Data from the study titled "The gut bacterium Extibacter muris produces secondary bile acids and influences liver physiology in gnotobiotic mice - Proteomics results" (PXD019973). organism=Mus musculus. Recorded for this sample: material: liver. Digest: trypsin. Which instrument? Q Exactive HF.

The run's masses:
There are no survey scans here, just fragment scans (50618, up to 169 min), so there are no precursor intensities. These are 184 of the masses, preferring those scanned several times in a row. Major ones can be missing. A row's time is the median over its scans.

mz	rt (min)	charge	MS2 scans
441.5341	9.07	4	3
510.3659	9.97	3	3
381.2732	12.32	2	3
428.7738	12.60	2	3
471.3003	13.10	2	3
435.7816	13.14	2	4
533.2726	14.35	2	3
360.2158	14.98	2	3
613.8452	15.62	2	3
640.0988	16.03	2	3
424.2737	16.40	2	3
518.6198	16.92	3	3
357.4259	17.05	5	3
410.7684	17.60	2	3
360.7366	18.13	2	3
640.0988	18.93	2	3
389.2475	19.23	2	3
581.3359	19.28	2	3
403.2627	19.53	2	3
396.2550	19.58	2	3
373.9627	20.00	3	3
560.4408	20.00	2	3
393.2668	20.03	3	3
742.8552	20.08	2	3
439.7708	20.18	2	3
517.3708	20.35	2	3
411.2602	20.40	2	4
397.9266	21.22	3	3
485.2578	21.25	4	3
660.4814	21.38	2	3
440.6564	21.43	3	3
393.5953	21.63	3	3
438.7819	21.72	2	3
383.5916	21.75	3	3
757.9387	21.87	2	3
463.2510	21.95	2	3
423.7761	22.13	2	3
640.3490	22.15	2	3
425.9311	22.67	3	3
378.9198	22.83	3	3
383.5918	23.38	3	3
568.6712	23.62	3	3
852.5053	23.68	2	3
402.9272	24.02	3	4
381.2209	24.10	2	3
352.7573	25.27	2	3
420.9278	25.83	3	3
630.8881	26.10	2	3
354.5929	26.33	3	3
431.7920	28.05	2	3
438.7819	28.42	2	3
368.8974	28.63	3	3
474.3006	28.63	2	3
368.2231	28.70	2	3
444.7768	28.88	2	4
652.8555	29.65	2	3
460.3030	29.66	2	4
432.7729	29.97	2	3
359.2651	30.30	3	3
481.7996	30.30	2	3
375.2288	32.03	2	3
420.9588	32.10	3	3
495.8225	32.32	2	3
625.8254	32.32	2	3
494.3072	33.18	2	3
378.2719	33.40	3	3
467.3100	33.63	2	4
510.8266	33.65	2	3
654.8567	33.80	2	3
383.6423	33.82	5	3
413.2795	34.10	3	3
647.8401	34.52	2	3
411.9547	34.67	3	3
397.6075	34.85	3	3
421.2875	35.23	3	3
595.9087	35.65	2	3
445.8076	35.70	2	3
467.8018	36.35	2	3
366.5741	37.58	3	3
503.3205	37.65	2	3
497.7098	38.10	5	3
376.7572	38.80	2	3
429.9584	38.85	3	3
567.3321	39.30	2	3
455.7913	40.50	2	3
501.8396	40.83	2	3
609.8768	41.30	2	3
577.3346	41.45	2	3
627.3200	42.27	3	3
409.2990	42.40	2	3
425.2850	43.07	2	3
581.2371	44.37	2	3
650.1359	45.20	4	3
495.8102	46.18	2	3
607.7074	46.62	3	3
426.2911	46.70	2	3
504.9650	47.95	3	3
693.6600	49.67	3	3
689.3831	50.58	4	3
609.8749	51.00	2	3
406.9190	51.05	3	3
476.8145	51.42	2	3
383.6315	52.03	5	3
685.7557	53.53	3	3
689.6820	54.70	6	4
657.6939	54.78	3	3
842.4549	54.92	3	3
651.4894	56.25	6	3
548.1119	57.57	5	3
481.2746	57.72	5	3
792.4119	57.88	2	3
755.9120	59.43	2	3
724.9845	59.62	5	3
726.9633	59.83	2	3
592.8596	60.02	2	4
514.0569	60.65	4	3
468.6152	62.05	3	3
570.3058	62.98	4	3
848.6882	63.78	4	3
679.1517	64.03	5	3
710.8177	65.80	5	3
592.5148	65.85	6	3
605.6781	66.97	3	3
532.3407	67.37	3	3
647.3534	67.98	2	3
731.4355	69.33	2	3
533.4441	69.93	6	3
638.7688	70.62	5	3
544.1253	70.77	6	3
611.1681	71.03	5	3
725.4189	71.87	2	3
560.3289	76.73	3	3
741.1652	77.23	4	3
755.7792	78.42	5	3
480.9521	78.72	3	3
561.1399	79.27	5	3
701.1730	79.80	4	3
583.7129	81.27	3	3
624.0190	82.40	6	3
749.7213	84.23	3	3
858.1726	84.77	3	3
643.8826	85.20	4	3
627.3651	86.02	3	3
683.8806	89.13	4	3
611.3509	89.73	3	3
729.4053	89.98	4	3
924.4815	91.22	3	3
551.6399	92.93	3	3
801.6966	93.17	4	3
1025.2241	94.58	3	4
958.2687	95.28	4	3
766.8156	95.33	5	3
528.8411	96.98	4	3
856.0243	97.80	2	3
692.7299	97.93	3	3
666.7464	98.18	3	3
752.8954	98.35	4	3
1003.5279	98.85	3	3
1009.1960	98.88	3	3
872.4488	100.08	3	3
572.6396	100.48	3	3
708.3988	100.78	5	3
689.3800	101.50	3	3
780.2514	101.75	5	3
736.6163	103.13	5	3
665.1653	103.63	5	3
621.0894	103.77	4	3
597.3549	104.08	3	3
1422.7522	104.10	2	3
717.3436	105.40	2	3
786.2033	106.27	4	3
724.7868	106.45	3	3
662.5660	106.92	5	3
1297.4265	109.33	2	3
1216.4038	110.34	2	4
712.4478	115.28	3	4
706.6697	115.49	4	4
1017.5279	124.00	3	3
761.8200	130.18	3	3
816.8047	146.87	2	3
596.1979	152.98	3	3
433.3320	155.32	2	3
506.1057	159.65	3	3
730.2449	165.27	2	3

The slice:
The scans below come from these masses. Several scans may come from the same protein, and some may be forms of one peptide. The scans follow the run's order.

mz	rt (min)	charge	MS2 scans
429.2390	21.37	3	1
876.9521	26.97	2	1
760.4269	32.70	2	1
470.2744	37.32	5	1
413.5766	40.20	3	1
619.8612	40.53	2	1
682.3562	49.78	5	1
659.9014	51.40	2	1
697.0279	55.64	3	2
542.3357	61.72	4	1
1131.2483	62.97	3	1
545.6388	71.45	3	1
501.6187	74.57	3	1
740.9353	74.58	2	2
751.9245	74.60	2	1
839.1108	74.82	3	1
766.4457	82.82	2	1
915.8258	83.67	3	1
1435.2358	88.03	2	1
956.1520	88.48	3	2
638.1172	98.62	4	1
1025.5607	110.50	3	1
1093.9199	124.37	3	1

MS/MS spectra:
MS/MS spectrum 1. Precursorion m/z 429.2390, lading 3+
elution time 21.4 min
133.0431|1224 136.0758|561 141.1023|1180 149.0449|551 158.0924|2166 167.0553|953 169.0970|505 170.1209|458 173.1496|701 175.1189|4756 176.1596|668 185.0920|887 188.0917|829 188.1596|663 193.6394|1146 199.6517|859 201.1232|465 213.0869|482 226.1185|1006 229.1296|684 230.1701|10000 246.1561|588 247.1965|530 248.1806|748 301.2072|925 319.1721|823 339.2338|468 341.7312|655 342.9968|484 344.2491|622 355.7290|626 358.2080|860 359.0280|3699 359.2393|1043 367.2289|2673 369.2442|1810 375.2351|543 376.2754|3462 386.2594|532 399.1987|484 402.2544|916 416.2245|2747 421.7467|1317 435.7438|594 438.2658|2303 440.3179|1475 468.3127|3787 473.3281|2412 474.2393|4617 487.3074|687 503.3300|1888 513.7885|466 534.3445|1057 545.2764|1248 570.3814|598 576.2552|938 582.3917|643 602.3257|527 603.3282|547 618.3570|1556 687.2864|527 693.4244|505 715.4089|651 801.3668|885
Assigned peaks: C(cam) immonium (133.0431), y1-NH3 (158.0924), y1 (175.1189), b1++ (193.6394), cleaved tag (230.1701), y3 (319.1721), b4++ (355.7290), y4-NH3 (399.1987), y4 (416.2245), b5++ (435.7438), b2-NH3 (468.3127), y5 (576.2552), b3 (582.3917), y6-NH3 (687.2864), b4-NH3 (693.4244), y7 (801.3668)
Matches: {"(+229.16)-RVPQC(+57.02)PSGR": 0.99}

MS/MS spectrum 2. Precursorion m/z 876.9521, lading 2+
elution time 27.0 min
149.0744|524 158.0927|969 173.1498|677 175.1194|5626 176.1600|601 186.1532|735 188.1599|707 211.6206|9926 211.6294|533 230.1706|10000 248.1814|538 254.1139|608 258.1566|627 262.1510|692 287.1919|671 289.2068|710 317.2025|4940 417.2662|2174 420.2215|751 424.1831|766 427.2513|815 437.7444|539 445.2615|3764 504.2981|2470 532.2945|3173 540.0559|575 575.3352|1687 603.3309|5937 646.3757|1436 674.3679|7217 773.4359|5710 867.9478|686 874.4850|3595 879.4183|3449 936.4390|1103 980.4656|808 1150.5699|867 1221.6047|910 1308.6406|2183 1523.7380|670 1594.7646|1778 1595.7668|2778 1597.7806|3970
Assigned peaks: y1-NH3 (158.0927), y1 (175.1194), cleaved tag (230.1706), a1 (289.2068), b1 (317.2025), a2 (417.2662), y4 (420.2215), b2-H2O (427.2513), b2 (445.2615), a3 (504.2981), b3 (532.2945), a4 (575.3352), b4 (603.3309), a5 (646.3757), b5 (674.3679), b6 (773.4359), p-H2O++ (867.9478), b7 (874.4850), y9 (879.4183), y10 (980.4656), y12 (1150.5699), y13 (1221.6047), y14 (1308.6406)
Matches: {"(+229.16)-SQSAAVTPSSSTSSAR": 0.99}

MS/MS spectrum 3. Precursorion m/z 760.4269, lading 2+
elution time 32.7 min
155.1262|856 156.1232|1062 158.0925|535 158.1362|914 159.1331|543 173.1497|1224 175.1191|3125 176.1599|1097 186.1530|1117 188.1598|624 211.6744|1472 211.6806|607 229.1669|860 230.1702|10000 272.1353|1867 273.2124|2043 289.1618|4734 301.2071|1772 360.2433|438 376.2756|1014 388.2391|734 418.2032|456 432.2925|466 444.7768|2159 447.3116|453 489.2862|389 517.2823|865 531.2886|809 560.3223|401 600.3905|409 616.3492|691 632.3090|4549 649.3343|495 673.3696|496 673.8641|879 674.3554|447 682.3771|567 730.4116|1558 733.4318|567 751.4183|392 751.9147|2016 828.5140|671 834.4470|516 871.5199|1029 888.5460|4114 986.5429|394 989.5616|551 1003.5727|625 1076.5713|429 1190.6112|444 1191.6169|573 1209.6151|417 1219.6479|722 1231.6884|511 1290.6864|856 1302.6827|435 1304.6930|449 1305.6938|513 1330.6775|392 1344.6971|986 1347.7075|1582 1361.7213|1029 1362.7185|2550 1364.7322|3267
Assigned peaks: y1-NH3 (158.0925), y1 (175.1191), cleaved tag (230.1702), y2-NH3 (272.1353), a1 (273.2124), y2 (289.1618), b1 (301.2071), a2 (360.2433), b2 (388.2391), y3 (418.2032), y5++ (444.7768), a3 (489.2862), b3 (517.2823), y4 (531.2886), K(+229.16)LE internal (600.3905), b7++ (616.3492), b4 (632.3090), b8++ (673.3696), p-H2O++ (751.4183), p-NH3++ (751.9147), y5-NH3 (871.5199), y5 (888.5460), y6-NH3 (986.5429), b5 (989.5616), y6 (1003.5727), y8 (1219.6479), b7 (1231.6884)
Matches: {"(+229.16)-ASEDK(+229.16)LENR": 0.99}

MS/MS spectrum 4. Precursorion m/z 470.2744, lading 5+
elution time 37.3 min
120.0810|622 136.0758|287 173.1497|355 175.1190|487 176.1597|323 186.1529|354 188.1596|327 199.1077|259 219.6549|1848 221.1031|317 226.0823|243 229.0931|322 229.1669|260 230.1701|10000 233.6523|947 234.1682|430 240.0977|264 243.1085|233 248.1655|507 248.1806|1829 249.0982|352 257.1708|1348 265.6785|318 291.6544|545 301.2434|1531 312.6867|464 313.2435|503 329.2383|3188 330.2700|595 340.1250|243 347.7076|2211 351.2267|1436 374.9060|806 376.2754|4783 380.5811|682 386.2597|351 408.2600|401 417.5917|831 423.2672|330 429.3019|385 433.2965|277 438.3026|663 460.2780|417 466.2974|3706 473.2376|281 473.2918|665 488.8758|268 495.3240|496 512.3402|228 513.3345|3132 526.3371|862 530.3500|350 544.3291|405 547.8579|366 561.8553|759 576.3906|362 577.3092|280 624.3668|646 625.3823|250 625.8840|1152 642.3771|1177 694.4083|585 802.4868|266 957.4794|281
Assigned peaks: NN internal (229.0931), cleaved tag (230.1701), b2++ (233.6523), QN internal (243.1085), y2++ (257.1708), a1 (301.2434), y3-H2O++ (312.6867), b1 (329.2383), b4++ (347.7076), b5+++ (351.2267), b6+++ (374.9060), y1 (376.2754), b7+++ (417.5917), K(+229.16)A internal (429.3019), a2 (438.3026), b8+++ (460.2780), b2 (466.2974), DK(+229.16) internal (473.2918), y2-H2O (495.3240), y2 (513.3345), b5++ (526.3371), DK(+229.16)A internal (544.3291), b6++ (561.8553), y3-H2O (624.3668), b7++ (625.8840), y3 (642.3771), b4 (694.4083)
Matches: {"(+229.16)-VHLDK(+229.16)AQQNNVEHK(+229.16)": 0.99}

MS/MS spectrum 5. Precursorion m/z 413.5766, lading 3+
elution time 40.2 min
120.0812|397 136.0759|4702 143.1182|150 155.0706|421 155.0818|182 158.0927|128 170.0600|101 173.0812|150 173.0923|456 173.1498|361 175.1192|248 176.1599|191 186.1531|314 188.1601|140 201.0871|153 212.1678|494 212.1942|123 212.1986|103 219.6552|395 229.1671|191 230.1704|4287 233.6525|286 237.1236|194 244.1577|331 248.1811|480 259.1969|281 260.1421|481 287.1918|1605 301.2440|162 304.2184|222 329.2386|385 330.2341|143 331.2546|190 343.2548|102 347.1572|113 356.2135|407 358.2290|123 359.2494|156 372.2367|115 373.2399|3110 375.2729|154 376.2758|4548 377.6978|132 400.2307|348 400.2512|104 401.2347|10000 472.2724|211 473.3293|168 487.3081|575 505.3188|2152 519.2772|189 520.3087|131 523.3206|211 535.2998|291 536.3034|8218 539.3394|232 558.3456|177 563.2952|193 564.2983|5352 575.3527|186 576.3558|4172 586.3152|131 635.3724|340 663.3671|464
Assigned peaks: Y immonium (136.0759), AE-CO internal (173.0923), AE internal (201.0871), cleaved tag (230.1704), y2-H2O++ (244.1577), a1 (259.1969), b1 (287.1918), y1-NH3 (359.2494), a2 (373.2399), y1 (376.2758), b2 (401.2347), y2-H2O (487.3081), y2 (505.3188), a3 (536.3034), y3-H2O (558.3456), b3 (564.2983), y3 (576.3558), a4 (635.3724), b4 (663.3671)
Matches: {"(+229.16)-GNYVAEK(+229.16)": 0.99}

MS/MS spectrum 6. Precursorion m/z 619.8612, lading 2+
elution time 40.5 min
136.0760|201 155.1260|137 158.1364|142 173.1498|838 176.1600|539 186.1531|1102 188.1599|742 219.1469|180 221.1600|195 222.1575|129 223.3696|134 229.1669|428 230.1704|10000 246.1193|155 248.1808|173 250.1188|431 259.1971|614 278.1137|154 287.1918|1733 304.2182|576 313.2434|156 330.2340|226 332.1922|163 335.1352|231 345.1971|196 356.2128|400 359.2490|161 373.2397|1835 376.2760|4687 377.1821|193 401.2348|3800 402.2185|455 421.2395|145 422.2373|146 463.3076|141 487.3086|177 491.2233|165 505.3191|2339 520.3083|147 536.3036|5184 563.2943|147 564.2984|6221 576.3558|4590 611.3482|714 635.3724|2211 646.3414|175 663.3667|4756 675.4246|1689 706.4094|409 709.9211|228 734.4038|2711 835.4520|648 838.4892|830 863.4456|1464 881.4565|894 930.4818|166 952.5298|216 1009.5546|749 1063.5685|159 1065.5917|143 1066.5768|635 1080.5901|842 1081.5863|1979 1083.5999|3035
Same neutral mass as scan 5, in a different charge state and at about the same time. The peaks in common include that scan's b1, b2, b3, b4, y1, y2 and y3.
Assigned peaks: Y immonium (136.0760), cleaved tag (230.1704), NY-CO internal (250.1188), a1 (259.1971), NY internal (278.1137), b1 (287.1918), y1-NH3 (359.2490), a2 (373.2397), y1 (376.2760), NYV internal (377.1821), b2 (401.2348), y2-H2O (487.3086), y2 (505.3191), a3 (536.3036), b3 (564.2984), y3 (576.3558), p-NH3++ (611.3482), a4 (635.3724), b4-NH3 (646.3414), b4 (663.3667), y4 (675.4246), a5 (706.4094), b5 (734.4038), a6 (835.4520), y5 (838.4892), b6 (863.4456), y6 (952.5298)
Matches: {"(+229.16)-GNYVAEK(+229.16)": 0.99}

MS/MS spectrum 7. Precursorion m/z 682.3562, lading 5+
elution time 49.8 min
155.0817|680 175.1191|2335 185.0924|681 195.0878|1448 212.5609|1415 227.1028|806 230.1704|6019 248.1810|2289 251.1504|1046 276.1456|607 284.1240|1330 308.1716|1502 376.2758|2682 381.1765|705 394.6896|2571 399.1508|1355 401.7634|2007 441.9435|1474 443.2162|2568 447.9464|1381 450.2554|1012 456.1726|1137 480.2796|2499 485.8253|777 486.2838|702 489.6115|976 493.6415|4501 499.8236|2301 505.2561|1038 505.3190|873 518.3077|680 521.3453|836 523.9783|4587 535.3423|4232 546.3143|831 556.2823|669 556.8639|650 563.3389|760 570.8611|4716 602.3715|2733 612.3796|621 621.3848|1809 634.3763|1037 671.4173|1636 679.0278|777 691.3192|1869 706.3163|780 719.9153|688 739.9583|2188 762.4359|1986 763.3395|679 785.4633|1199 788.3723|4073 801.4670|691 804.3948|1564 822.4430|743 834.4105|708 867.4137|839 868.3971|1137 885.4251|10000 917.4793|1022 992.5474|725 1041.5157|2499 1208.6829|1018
Assigned peaks: GP internal (155.0817), y1 (175.1191), HG internal (195.0878), PE internal (227.1028), cleaved tag (230.1704), LH internal (251.1504), GPE internal (284.1240), LHG internal (308.1716), PPGE internal (381.1765), y7++ (394.6896), PEGD internal (399.1508), b4++ (401.7634), y8++ (443.2162), b6++ (499.8236), y4 (505.2561), b7++ (535.3423), b8++ (570.8611), b9-H2O++ (612.3796), b9++ (621.3848), y6 (691.3192), y7 (788.3723), y8-H2O (867.4137), y8-NH3 (868.3971), y8 (885.4251), y10 (1041.5157)
Matches: {"(+229.16)-ASGK(+229.16)PVAATM(+15.99)C(+57.02)IGPEGDLHGVPPGEC(+57.02)AVR": 0.90}

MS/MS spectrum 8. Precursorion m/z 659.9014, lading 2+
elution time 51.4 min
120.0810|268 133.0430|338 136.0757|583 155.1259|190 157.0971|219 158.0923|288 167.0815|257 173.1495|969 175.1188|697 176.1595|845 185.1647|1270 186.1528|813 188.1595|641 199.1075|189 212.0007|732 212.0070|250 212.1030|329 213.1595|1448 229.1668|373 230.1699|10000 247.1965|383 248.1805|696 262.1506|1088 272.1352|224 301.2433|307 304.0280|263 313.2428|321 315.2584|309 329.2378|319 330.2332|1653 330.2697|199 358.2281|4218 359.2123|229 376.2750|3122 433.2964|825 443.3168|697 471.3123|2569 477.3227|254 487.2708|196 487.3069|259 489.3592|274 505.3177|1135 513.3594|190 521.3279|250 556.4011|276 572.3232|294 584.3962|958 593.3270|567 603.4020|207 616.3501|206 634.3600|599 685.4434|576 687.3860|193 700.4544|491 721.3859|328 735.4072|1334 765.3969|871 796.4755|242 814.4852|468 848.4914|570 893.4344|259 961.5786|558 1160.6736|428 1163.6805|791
Assigned peaks: cleaved tag (230.1699), a1 (330.2332), b1 (358.2281), y1 (376.2750), a2 (443.3168), b2 (471.3123), y2-H2O (487.3069), y2 (505.3177), a3 (556.4011), b3 (584.3962), y3-H2O (616.3501), y3 (634.3600), b4 (685.4434), y4 (735.4072), b5-H2O (796.4755), b5 (814.4852), y5 (848.4914), y6 (961.5786)
Matches: {"(+229.16)-QLITEEK(+229.16)": 0.99}

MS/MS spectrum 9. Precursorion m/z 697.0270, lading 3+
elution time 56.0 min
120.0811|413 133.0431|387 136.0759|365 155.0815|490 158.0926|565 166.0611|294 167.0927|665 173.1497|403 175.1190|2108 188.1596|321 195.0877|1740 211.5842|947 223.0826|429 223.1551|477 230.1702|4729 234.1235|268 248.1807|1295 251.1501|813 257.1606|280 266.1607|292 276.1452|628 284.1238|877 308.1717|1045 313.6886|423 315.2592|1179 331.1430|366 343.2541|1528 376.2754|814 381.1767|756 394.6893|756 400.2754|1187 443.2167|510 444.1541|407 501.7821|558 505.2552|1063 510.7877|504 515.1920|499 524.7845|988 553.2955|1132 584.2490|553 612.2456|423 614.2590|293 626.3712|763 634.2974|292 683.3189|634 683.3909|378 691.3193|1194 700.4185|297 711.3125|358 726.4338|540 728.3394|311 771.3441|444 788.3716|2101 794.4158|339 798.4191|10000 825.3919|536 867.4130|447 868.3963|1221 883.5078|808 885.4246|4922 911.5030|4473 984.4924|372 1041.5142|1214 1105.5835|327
Compared with scan 7, the neutral mass is about 1318.69 Da lighter. The peaks in common include scan 7's y1, y4, y6, y7, y7++, y8, y8++ and y10.
Assigned peaks: C(cam) immonium (133.0431), GP internal (155.0815), y1-NH3 (158.0926), HG-CO internal (167.0927), y1 (175.1190), HG internal (195.0877), LH-CO internal (223.1551), cleaved tag (230.1702), LH internal (251.1501), y2-NH3 (257.1606), GPE internal (284.1238), LHG internal (308.1717), a1 (315.2592), C(+57.02)AV internal (331.1430), b1 (343.2541), PPGE internal (381.1767), y7++ (394.6893), b2 (400.2754), y8++ (443.2167), PGEC(+57.02) internal (444.1541), y4 (505.2552), PGEC(+57.02)A internal (515.1920), b8++ (524.7845), b9++ (553.2955), PPGEC(+57.02)A internal (612.2456), PGEC(+57.02)AV internal (614.2590), b4 (626.3712), y5 (634.2974), b5 (683.3909), y6 (691.3193), y7-NH3 (771.3441), y7 (788.3716), b6 (798.4191), y8-H2O (867.4130), y8-NH3 (868.3963), a7 (883.5078), y8 (885.4246), b7 (911.5030), y9 (984.4924), y10 (1041.5142), b9 (1105.5835)
Matches: {"(+229.16)-IGPEGDLHGVPPGEC(+57.02)AVR": 0.99}

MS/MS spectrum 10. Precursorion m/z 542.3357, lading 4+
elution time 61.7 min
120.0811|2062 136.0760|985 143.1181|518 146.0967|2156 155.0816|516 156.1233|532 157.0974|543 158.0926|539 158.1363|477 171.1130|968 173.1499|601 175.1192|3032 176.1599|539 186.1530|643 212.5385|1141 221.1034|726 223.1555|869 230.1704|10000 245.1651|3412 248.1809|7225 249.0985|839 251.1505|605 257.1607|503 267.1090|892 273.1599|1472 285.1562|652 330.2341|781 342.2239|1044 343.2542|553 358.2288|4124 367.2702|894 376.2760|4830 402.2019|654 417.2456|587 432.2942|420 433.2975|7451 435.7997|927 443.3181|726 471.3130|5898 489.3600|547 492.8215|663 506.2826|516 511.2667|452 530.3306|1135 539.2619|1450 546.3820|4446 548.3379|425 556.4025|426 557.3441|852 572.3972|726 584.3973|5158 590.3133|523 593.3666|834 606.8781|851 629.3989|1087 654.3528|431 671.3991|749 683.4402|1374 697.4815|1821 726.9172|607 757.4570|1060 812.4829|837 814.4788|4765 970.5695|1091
Assigned peaks: cleaved tag (230.1704), a1 (330.2341), b1 (358.2288), y2++ (367.2702), y1 (376.2760), y3++ (435.7997), a2 (443.3181), b2 (471.3130), y4++ (492.8215), y5-H2O++ (548.3379), a3 (556.4025), y5++ (557.3441), b3 (584.3973), y6++ (606.8781), y7++ (671.3991), b4 (697.4815), y8-NH3++ (726.9172)
Matches: {"(+229.16)-QLLLQEVENHK(+229.16)K(+229.16)": 0.99}

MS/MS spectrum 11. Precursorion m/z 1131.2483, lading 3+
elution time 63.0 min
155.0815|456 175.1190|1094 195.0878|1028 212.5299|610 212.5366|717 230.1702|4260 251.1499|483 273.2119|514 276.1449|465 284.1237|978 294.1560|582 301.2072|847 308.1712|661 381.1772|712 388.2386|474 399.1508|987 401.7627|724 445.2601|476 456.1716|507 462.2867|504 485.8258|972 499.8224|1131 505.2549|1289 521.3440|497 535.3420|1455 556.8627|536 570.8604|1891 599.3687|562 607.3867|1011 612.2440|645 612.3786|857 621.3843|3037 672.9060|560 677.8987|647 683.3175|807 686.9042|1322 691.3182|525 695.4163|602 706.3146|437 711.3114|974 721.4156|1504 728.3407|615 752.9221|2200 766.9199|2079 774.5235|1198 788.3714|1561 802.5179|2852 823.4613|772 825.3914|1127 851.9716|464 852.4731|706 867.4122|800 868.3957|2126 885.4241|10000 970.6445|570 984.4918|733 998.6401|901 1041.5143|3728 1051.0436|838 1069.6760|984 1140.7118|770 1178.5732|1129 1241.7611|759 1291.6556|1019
Compared with scan 7, the neutral mass is about 16.02 Da lighter. The peaks in common include that scan's b8++, b9++, y1, y4, y6, y7, y8 and y10.
Assigned peaks: GP internal (155.0815), y1 (175.1190), HG internal (195.0878), cleaved tag (230.1702), LH internal (251.1499), a1 (273.2119), GPE internal (284.1237), HGV internal (294.1560), b1 (301.2072), LHG internal (308.1712), PPGE internal (381.1772), b2 (388.2386), PEGD internal (399.1508), b4++ (401.7627), b3 (445.2601), b6++ (499.8224), y4 (505.2549), b7++ (535.3420), b8++ (570.8604), SGK(+229.16)P internal (599.3687), PPGEC(+57.02)A internal (612.2440), b9-H2O++ (612.3786), b9++ (621.3843), b10-H2O++ (677.8987), b10++ (686.9042), y6 (691.3182), b11++ (766.9199), a4 (774.5235), y7 (788.3714), b4 (802.5179), b12++ (823.4613), b13++ (851.9716), b13++ iso1 (852.4731), y8-H2O (867.4122), y8-NH3 (868.3957), y8 (885.4241), a6 (970.6445), y9 (984.4918), b6 (998.6401), y10 (1041.5143), b17++ (1051.0436), b7 (1069.6760), b8 (1140.7118), y11 (1178.5732), b9 (1241.7611), y12 (1291.6556)
Matches: {"(+229.16)-ASGK(+229.16)PVAATMC(+57.02)IGPEGDLHGVPPGEC(+57.02)AVR": 0.99}

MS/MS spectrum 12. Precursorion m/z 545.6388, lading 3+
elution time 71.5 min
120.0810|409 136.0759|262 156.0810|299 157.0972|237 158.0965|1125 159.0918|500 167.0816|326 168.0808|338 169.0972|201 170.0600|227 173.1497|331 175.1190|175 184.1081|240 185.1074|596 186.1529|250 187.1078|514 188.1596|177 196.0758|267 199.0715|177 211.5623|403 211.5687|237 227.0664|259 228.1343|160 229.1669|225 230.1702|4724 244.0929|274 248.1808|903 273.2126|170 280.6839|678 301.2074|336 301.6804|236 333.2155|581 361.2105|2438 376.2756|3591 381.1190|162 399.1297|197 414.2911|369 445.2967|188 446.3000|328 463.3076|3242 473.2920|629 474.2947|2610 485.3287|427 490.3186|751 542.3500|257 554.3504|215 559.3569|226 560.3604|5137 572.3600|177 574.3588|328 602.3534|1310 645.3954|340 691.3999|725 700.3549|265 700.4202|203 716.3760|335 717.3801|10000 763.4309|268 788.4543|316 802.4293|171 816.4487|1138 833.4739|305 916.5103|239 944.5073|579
Assigned peaks: VQ internal (228.1343), cleaved tag (230.1702), QD internal (244.0929), y3++ (280.6839), a1 (333.2155), b1 (361.2105), y1 (376.2756), y2-H2O (445.2967), a2 (446.3000), y2 (463.3076), b2 (474.2947), y3-H2O (542.3500), y3 (560.3604), a3 (574.3588), b3 (602.3534), y4 (691.3999), b4-NH3 (700.3549), b4 (717.3801), a5 (788.4543), y5-NH3 (802.4293), b5 (816.4487), a6 (916.5103), b6 (944.5073)
Matches: {"(+229.16)-MLQDVQMPSK(+229.16)": 0.99}

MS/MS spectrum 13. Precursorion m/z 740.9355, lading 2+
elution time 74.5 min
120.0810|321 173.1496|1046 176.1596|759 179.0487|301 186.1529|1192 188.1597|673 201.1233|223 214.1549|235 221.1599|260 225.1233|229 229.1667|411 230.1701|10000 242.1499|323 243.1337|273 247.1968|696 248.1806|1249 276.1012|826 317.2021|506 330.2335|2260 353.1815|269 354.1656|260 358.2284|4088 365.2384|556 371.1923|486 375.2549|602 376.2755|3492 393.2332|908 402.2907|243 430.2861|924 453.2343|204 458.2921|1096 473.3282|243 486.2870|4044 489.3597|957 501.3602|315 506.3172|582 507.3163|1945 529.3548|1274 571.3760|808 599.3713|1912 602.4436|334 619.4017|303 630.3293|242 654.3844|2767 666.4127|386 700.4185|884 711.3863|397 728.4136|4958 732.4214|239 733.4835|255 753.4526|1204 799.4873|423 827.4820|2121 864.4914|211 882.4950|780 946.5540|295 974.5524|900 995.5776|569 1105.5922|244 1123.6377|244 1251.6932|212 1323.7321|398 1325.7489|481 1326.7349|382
Assigned peaks: F immonium (120.0810), QL-CO internal (214.1549), LE-H2O internal (225.1233), cleaved tag (230.1701), QL internal (242.1499), LE internal (243.1337), a1 (330.2335), QLE-H2O internal (353.1815), b1 (358.2284), QLE internal (371.1923), y1 (376.2755), a2 (458.2921), b2 (486.2870), y2 (507.3163), a3 (571.3760), b3 (599.3713), y3 (654.3844), a4 (700.4185), b4-NH3 (711.3863), b4 (728.4136), p-NH3++ (732.4214), y4 (753.4526), a5 (799.4873), b5 (827.4820), y5-H2O (864.4914), y5 (882.4950), a6 (946.5540), b6 (974.5524), y6 (995.5776), b7 (1105.5922), y7 (1123.6377)
Matches: {"(+229.16)-QQLEVFMK(+229.16)": 0.99}

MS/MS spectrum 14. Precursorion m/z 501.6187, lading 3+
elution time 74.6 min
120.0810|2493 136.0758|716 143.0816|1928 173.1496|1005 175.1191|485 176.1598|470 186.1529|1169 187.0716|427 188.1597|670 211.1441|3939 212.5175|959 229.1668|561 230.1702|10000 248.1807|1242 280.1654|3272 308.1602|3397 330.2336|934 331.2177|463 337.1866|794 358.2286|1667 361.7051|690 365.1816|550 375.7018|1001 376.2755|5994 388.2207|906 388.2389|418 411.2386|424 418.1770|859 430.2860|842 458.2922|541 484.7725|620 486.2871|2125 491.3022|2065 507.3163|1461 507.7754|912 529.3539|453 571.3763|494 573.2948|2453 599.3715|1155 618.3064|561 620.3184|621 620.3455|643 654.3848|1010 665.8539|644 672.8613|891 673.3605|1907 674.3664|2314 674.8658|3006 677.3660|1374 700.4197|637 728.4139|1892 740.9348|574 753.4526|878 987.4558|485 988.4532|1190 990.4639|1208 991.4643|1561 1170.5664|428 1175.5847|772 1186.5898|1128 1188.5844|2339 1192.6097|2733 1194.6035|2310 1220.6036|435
Compared with scan 13, the neutral mass is about 21.98 Da heavier. The peaks in common include that scan's b1, b2, b3, y1, y2, y3 and y4.
Assigned peaks: F immonium (120.0810), cleaved tag (230.1702), a1 (330.2336), b1 (358.2286), y1 (376.2755), a2 (458.2922), b2 (486.2871), y2 (507.3163), a3 (571.3763), b3 (599.3715), y3 (654.3848), y4 (753.4526)
Matches: {"(+229.16)-QQLEVFMK(+229.16) with a sodium ion in place of a proton (+21.982 Da); the site is not settled": 0.90}

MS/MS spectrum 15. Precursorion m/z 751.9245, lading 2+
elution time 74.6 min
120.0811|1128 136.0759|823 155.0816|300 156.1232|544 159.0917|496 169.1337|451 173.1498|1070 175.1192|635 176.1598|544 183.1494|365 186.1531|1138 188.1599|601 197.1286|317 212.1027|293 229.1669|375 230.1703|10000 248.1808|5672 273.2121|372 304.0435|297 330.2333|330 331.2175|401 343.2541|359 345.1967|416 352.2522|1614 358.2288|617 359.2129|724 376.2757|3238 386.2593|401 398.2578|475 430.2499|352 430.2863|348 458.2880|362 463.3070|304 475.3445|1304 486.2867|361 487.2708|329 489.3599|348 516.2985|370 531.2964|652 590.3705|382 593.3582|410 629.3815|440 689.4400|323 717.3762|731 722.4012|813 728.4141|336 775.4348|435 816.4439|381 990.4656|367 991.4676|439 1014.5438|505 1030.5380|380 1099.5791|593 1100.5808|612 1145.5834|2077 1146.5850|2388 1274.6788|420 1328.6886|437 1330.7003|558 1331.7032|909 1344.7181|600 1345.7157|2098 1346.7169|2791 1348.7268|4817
Assigned peaks: -
Matches: unidentified

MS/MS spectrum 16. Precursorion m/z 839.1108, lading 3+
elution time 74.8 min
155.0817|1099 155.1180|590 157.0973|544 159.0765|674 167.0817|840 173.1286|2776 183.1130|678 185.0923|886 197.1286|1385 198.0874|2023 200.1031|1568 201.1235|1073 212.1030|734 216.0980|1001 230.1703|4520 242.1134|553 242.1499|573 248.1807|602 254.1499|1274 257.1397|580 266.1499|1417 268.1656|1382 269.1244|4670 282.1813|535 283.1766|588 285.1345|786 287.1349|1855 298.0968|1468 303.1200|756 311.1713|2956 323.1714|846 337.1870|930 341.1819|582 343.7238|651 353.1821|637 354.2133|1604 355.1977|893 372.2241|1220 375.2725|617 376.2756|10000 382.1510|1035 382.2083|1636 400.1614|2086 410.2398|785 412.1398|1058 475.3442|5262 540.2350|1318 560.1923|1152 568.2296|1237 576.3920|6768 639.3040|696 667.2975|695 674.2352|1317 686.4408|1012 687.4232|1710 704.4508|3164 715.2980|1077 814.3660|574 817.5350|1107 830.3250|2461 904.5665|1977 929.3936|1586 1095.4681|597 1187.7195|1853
Assigned peaks: VG internal (157.0973), AS internal (159.0765), PS-H2O internal (167.0817), SI-CO internal (173.1286), SI-H2O internal (183.1130), PS internal (185.0923), GAS-H2O internal (198.0874), b3 (200.1031), SI internal (201.1235), GAS internal (216.0980), cleaved tag (230.1703), LQ internal (242.1499), HF-CO internal (257.1397), b4-H2O (269.1244), HF internal (285.1345), b4 (287.1349), C(+57.02)H internal (298.0968), y4-H2O++ (343.7238), y1 (376.2756), b5-H2O (382.2083), HFD internal (400.1614), NC(+57.02)H internal (412.1398), y2 (475.3442), C(+57.02)HFD internal (560.1923), y3 (576.3920), y4-H2O (686.4408), y4-NH3 (687.4232), y4 (704.4508), y5 (817.5350), y6 (904.5665), y9 (1187.7195)
Matches: {"AGASIVGVNC(+57.02)HFDPSVSLQTVK(+229.16)": 0.90}

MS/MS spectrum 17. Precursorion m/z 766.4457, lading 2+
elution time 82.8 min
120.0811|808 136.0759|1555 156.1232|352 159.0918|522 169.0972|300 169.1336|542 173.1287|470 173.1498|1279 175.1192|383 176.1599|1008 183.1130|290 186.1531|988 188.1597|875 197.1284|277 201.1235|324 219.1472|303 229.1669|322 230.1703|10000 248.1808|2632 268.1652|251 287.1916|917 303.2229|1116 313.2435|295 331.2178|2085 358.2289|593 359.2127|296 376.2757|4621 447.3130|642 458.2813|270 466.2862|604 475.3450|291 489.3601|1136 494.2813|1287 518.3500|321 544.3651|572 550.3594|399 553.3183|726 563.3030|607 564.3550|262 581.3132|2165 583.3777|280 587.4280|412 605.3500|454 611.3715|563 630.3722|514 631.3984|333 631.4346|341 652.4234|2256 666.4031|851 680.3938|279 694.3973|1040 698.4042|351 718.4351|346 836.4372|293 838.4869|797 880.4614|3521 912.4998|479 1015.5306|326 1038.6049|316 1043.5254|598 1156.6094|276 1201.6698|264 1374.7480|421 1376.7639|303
Assigned peaks: Y immonium (136.0759), SL-CO internal (173.1287), SL-H2O internal (183.1130), SL internal (201.1235), cleaved tag (230.1703), a1 (303.2229), b1 (331.2178), y1 (376.2757), a2 (466.2862), y2 (489.3601), b2 (494.2813), a3 (553.3183), b3-H2O (563.3030), b3 (581.3132), y3 (652.4234), a4 (666.4031), b4 (694.3973), y5 (838.4869), b6 (880.4614), a7 (1015.5306), y7 (1038.6049), b7 (1043.5254), b8 (1156.6094), y8 (1201.6698)
Matches: {"(+229.16)-TYSLADYLK(+229.16)": 0.99}

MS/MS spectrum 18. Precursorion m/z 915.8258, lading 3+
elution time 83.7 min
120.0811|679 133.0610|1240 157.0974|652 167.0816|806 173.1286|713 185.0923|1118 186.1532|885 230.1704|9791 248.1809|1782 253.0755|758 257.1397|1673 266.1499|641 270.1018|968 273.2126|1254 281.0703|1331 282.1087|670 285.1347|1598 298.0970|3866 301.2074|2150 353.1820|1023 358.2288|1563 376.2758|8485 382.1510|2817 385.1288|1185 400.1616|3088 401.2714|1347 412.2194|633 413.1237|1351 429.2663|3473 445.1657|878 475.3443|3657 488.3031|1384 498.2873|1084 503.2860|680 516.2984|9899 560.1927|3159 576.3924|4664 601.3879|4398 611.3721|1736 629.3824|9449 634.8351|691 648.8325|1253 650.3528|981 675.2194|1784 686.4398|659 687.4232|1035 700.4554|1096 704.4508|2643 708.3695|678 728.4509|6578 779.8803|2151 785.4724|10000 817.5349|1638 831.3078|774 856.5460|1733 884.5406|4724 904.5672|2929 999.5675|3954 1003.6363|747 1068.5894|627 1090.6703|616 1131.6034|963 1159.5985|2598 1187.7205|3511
Compared with scan 16, this peptide measures about 230.14 Da heavier. The peaks in common include that scan's y1, y2, y3, y4, y5, y6 and y9.
Assigned peaks: F immonium (120.0811), VG internal (157.0974), PS-H2O internal (167.0816), PS internal (185.0923), cleaved tag (230.1704), HF-CO internal (257.1397), C(+57.02)H-CO internal (270.1018), a1 (273.2126), HF internal (285.1347), C(+57.02)H internal (298.0970), b1 (301.2074), b2 (358.2288), y1 (376.2758), HFD internal (400.1616), a3 (401.2714), N(+0.98)C(+57.02)H internal (413.1237), b3 (429.2663), C(+57.02)HF internal (445.1657), y2 (475.3443), a4 (488.3031), b4-H2O (498.2873), b4 (516.2984), N(+0.98)C(+57.02)HF internal (560.1927), y3 (576.3924), a5 (601.3879), b5-H2O (611.3721), b5 (629.3824), b11++ (648.8325), y4-H2O (686.4398), y4-NH3 (687.4232), a6 (700.4554), y4 (704.4508), b6 (728.4509), b13++ (779.8803), b7 (785.4724), y5 (817.5349), a8 (856.5460), b8 (884.5406), y6 (904.5672), b9 (999.5675), y7 (1003.6363), y8 (1090.6703), a10 (1131.6034), b10 (1159.5985), y9 (1187.7205)
Matches: {"(+229.16)-AGASIVGVN(+0.98)C(+57.02)HFDPSVSLQTVK(+229.16)": 0.99}

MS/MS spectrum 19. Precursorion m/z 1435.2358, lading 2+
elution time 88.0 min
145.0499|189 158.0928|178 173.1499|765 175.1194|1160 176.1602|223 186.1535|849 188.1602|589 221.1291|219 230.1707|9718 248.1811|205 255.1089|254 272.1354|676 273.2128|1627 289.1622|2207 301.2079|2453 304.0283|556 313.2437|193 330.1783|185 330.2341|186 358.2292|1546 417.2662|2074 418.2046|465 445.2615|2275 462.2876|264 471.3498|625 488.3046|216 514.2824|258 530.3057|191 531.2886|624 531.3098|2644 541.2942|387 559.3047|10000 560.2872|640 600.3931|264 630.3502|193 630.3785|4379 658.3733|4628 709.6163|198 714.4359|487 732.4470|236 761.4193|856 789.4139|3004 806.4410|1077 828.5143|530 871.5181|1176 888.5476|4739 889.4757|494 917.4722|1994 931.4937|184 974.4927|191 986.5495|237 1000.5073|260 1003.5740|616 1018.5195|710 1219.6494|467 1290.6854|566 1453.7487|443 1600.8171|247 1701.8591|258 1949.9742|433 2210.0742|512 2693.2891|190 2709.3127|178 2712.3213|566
Assigned peaks: y1-NH3 (158.0928), y1 (175.1194), cleaved tag (230.1707), y2-NH3 (272.1354), a1 (273.2128), y2 (289.1622), b1 (301.2079), a2 (330.2341), b2 (358.2292), a3 (417.2662), y3 (418.2046), b3 (445.2615), K(+229.16)L internal (471.3498), y4 (531.2886), a4 (531.3098), b4-H2O (541.2942), b4 (559.3047), K(+229.16)LE internal (600.3931), a5 (630.3785), b5 (658.3733), K(+229.16)LEN internal (714.4359), a6 (761.4193), b6 (789.4139), y5-NH3 (871.5181), y5 (888.5476), a7 (889.4757), b7 (917.4722), y6-NH3 (986.5495), b8-H2O (1000.5073), y6 (1003.5740), b8 (1018.5195), y8 (1219.6494), y9 (1290.6854), y10 (1453.7487), y11 (1600.8171), y12 (1701.8591), y14 (1949.9742)
Matches: {"(+229.16)-AGSNVMQTFTFYASEDK(+229.16)LENR with an M+3 precursor": 0.99}

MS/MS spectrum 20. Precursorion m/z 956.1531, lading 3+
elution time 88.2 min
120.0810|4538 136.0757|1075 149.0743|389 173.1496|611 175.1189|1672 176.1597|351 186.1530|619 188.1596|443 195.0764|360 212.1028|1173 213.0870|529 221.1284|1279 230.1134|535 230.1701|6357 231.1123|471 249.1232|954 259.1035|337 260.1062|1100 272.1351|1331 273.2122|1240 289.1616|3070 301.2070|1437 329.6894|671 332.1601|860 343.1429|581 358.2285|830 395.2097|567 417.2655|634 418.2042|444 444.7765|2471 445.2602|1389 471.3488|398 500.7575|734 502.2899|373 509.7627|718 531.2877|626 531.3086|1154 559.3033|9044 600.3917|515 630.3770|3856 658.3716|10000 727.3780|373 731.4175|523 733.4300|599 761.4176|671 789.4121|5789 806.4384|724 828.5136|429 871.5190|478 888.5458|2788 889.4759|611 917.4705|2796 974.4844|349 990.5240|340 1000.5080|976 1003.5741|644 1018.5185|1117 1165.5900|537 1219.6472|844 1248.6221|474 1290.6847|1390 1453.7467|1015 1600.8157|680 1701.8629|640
Relative to scan 3, the neutral mass is about 1346.60 Da heavier. The peaks in common include that scan's y1, y2, y3, y4, y5, y5++, y6 and y8.
Assigned peaks: F immonium (120.0810), Y immonium (136.0757), y1 (175.1189), QT-H2O internal (212.1028), TF-CO internal (221.1284), QT internal (230.1134), cleaved tag (230.1701), TF-H2O internal (231.1123), TF internal (249.1232), GSN internal (259.1035), MQ internal (260.1062), y2-NH3 (272.1351), a1 (273.2122), y2 (289.1616), b1 (301.2070), b2 (358.2285), a3 (417.2655), y3 (418.2042), y5++ (444.7765), b3 (445.2602), K(+229.16)L internal (471.3488), y6++ (502.2899), y4 (531.2877), a4 (531.3086), b4 (559.3033), K(+229.16)LE internal (600.3917), a5 (630.3770), b5 (658.3716), y10++ (727.3780), a6 (761.4176), b6 (789.4121), y5-NH3 (871.5190), y5 (888.5458), a7 (889.4759), b7 (917.4705), a8 (990.5240), b8-H2O (1000.5080), y6 (1003.5741), b8 (1018.5185), b9 (1165.5900), y8 (1219.6472), b10-H2O (1248.6221), y9 (1290.6847), y10 (1453.7467), y11 (1600.8157), y12 (1701.8629)
Matches: {"(+229.16)-AGSNVMQTFTFYASEDK(+229.16)LENR": 0.99}

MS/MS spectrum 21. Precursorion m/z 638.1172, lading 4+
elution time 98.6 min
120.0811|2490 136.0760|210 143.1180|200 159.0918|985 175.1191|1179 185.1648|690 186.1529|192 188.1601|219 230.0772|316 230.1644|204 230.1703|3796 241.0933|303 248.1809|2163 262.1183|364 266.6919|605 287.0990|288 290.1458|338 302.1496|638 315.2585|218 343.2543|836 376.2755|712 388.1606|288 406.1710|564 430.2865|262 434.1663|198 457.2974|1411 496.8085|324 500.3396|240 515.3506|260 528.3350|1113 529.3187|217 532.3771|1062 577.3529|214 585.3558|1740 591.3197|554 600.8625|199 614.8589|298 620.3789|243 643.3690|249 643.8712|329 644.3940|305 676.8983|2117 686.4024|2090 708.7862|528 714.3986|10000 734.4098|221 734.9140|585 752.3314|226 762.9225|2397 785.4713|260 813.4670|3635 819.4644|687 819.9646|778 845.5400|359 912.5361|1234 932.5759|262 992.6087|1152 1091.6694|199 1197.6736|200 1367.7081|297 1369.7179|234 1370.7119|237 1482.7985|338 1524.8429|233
Assigned peaks: F immonium (120.0811), y1 (175.1191), GDG internal (230.0772), cleaved tag (230.1703), GGF internal (262.1183), y2++ (266.6919), GDGG internal (287.0990), a1 (315.2585), b1 (343.2543), b2 (457.2974), y6++ (496.8085), a3 (500.3396), y2-NH3 (515.3506), b3 (528.3350), y2 (532.3771), b4 (585.3558), y3-NH3 (644.3940), y10++ (676.8983), a5 (686.4024), b5 (714.3986), y11++ (734.4098), y12++ (762.9225), a6 (785.4713), b6 (813.4670), y13++ (819.4644), y13++ iso1 (819.9646), y5 (845.5400), b7 (912.5361), y6 (992.6087), y7 (1091.6694), b10 (1197.6736), y12 (1524.8429)
Matches: {"(+229.16)-LNAGEVVIGDGGFVFALEK(+229.16)R": 0.99}

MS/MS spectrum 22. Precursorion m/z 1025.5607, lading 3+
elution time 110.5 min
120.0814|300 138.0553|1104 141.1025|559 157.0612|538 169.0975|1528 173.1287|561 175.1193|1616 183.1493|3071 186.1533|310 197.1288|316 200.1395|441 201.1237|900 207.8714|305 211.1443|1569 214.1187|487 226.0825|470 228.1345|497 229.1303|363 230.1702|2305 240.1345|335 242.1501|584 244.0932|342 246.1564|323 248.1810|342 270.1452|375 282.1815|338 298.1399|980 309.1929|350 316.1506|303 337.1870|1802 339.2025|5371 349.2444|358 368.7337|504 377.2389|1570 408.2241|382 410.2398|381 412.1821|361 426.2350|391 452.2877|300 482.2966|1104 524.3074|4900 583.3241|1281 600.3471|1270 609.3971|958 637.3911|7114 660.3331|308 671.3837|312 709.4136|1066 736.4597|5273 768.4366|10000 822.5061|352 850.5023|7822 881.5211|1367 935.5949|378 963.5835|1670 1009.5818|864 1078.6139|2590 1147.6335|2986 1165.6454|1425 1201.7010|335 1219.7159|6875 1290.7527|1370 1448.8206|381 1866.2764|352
Assigned peaks: F immonium (120.0814), AP-CO internal (141.1025), AP internal (169.0975), SL-CO internal (173.1287), y1 (175.1193), PI-CO internal (183.1493), NI-CO internal (200.1395), SL internal (201.1237), PI internal (211.1443), VN internal (214.1187), NI internal (228.1345), y2-NH3 (229.1303), cleaved tag (230.1702), AAP internal (240.1345), IQ internal (242.1501), y2 (246.1564), API internal (282.1815), IDS-H2O internal (298.1399), IDS internal (316.1506), PAPA internal (337.1870), PIQ internal (339.2025), a1 (349.2444), b1 (377.2389), APIQ internal (410.2398), PASVA internal (426.2350), PIQI internal (452.2877), b2 (524.3074), y6-NH3 (583.3241), y6 (600.3471), a3 (609.3971), b3 (637.3911), y7 (671.3837), b4 (736.4597), y8 (768.4366), a5 (822.5061), b5 (850.5023), y9 (881.5211), a6 (935.5949), b6 (963.5835), y10 (1009.5818), b7 (1078.6139), b8-H2O (1147.6335), b8 (1165.6454), y12-H2O (1201.7010), y12 (1219.7159), y13 (1290.7527), y15 (1448.8206)
Matches: {"(+229.16)-FFIVNIDSLSSSSSAAPIQIPAPASVAR": 0.99}

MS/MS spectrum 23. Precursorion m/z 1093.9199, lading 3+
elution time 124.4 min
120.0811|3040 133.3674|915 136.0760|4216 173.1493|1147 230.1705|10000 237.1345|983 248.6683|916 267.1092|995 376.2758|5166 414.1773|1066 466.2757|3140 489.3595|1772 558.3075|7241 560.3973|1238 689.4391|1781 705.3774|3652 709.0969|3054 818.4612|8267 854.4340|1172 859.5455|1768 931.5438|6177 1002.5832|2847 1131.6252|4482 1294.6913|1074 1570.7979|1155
Assigned peaks: F immonium (120.0811), Y immonium (136.0760), cleaved tag (230.1705), HV internal (237.1345), EH internal (267.1092), y1 (376.2758), FEH internal (414.1773), y2 (489.3595), b3 (558.3075), y3 (560.3973), y4 (689.4391), b4 (705.3774), b5 (818.4612), b12++ (854.4340), y6 (859.5455), b6 (931.5438), b7 (1002.5832), b8 (1131.6252), b9 (1294.6913), b11 (1570.7979)
Matches: {"(+229.16)-NVDFLIAEYFEHVEEAVWAVEALK(+229.16)": 0.99}

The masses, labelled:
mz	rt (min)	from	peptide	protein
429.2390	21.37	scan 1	(+229.16)-RVPQC(+57.02)PSGR	Adrm1
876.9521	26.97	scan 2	(+229.16)-SQSAAVTPSSSTSSAR	Adrm1
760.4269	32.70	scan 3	(+229.16)-ASEDK(+229.16)LENR	Bhmt
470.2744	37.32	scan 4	(+229.16)-VHLDK(+229.16)AQQNNVEHK(+229.16)	Rps7
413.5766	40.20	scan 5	(+229.16)-GNYVAEK(+229.16)	Bhmt
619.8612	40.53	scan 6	(+229.16)-GNYVAEK(+229.16)	Bhmt
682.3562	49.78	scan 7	(+229.16)-ASGK(+229.16)PVAATM(+15.99)C(+57.02)IGPEGDLHGVPPGEC(+57.02)AVR	Bhmt
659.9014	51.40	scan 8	(+229.16)-QLITEEK(+229.16)	Dpp4
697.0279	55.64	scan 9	(+229.16)-IGPEGDLHGVPPGEC(+57.02)AVR	Bhmt
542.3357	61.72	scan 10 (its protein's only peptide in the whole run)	(+229.16)-QLLLQEVENHK(+229.16)K(+229.16)	Bnip1 (rests on one peptide)
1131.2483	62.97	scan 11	(+229.16)-ASGK(+229.16)PVAATMC(+57.02)IGPEGDLHGVPPGEC(+57.02)AVR	Bhmt
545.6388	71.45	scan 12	(+229.16)-MLQDVQMPSK(+229.16)	Dpp4
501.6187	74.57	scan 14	(+229.16)-QQLEVFMK(+229.16) with a sodium ion in place of a proton (+21.982 Da) (unlocalised)	Bhmt
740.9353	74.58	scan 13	(+229.16)-QQLEVFMK(+229.16)	Bhmt
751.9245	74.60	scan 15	unlabelled	-
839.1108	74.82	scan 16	AGASIVGVNC(+57.02)HFDPSVSLQTVK(+229.16)	Bhmt
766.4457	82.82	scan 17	(+229.16)-TYSLADYLK(+229.16)	Dpp4
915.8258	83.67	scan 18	(+229.16)-AGASIVGVN(+0.98)C(+57.02)HFDPSVSLQTVK(+229.16)	Bhmt
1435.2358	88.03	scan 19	(+229.16)-AGSNVMQTFTFYASEDK(+229.16)LENR with an M+3 precursor	Bhmt
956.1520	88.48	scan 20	(+229.16)-AGSNVMQTFTFYASEDK(+229.16)LENR	Bhmt
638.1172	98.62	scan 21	(+229.16)-LNAGEVVIGDGGFVFALEK(+229.16)R	Bhmt
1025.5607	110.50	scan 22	(+229.16)-FFIVNIDSLSSSSSAAPIQIPAPASVAR	Dpp4
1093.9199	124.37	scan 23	(+229.16)-NVDFLIAEYFEHVEEAVWAVEALK(+229.16)	Bhmt

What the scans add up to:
- Scans 1 and 2: 2 peptides of Proteasomal ubiquitin receptor ADRM1 (Adrm1, Q9JKV1). These scans cover residues 84-92 and 211-226 of its 407 residues.
- Scans 3, 5, 6, 7, 9, 11, 13, 14, 16, 18, 19, 20, 21 and 23: 9 peptides of Betaine--homocysteine S-methyltransferase 1 (Bhmt, O35490). These scans cover residues 17-36, 66-93, 143-150, 152-204 and 208-229 of its 407 residues.
- Scans 8, 12, 17 and 22: 4 peptides of Dipeptidyl peptidase 4 (Dpp4, P28843). These scans cover residues 40-48, 135-141, 262-289 and 497-506 of its 760 residues.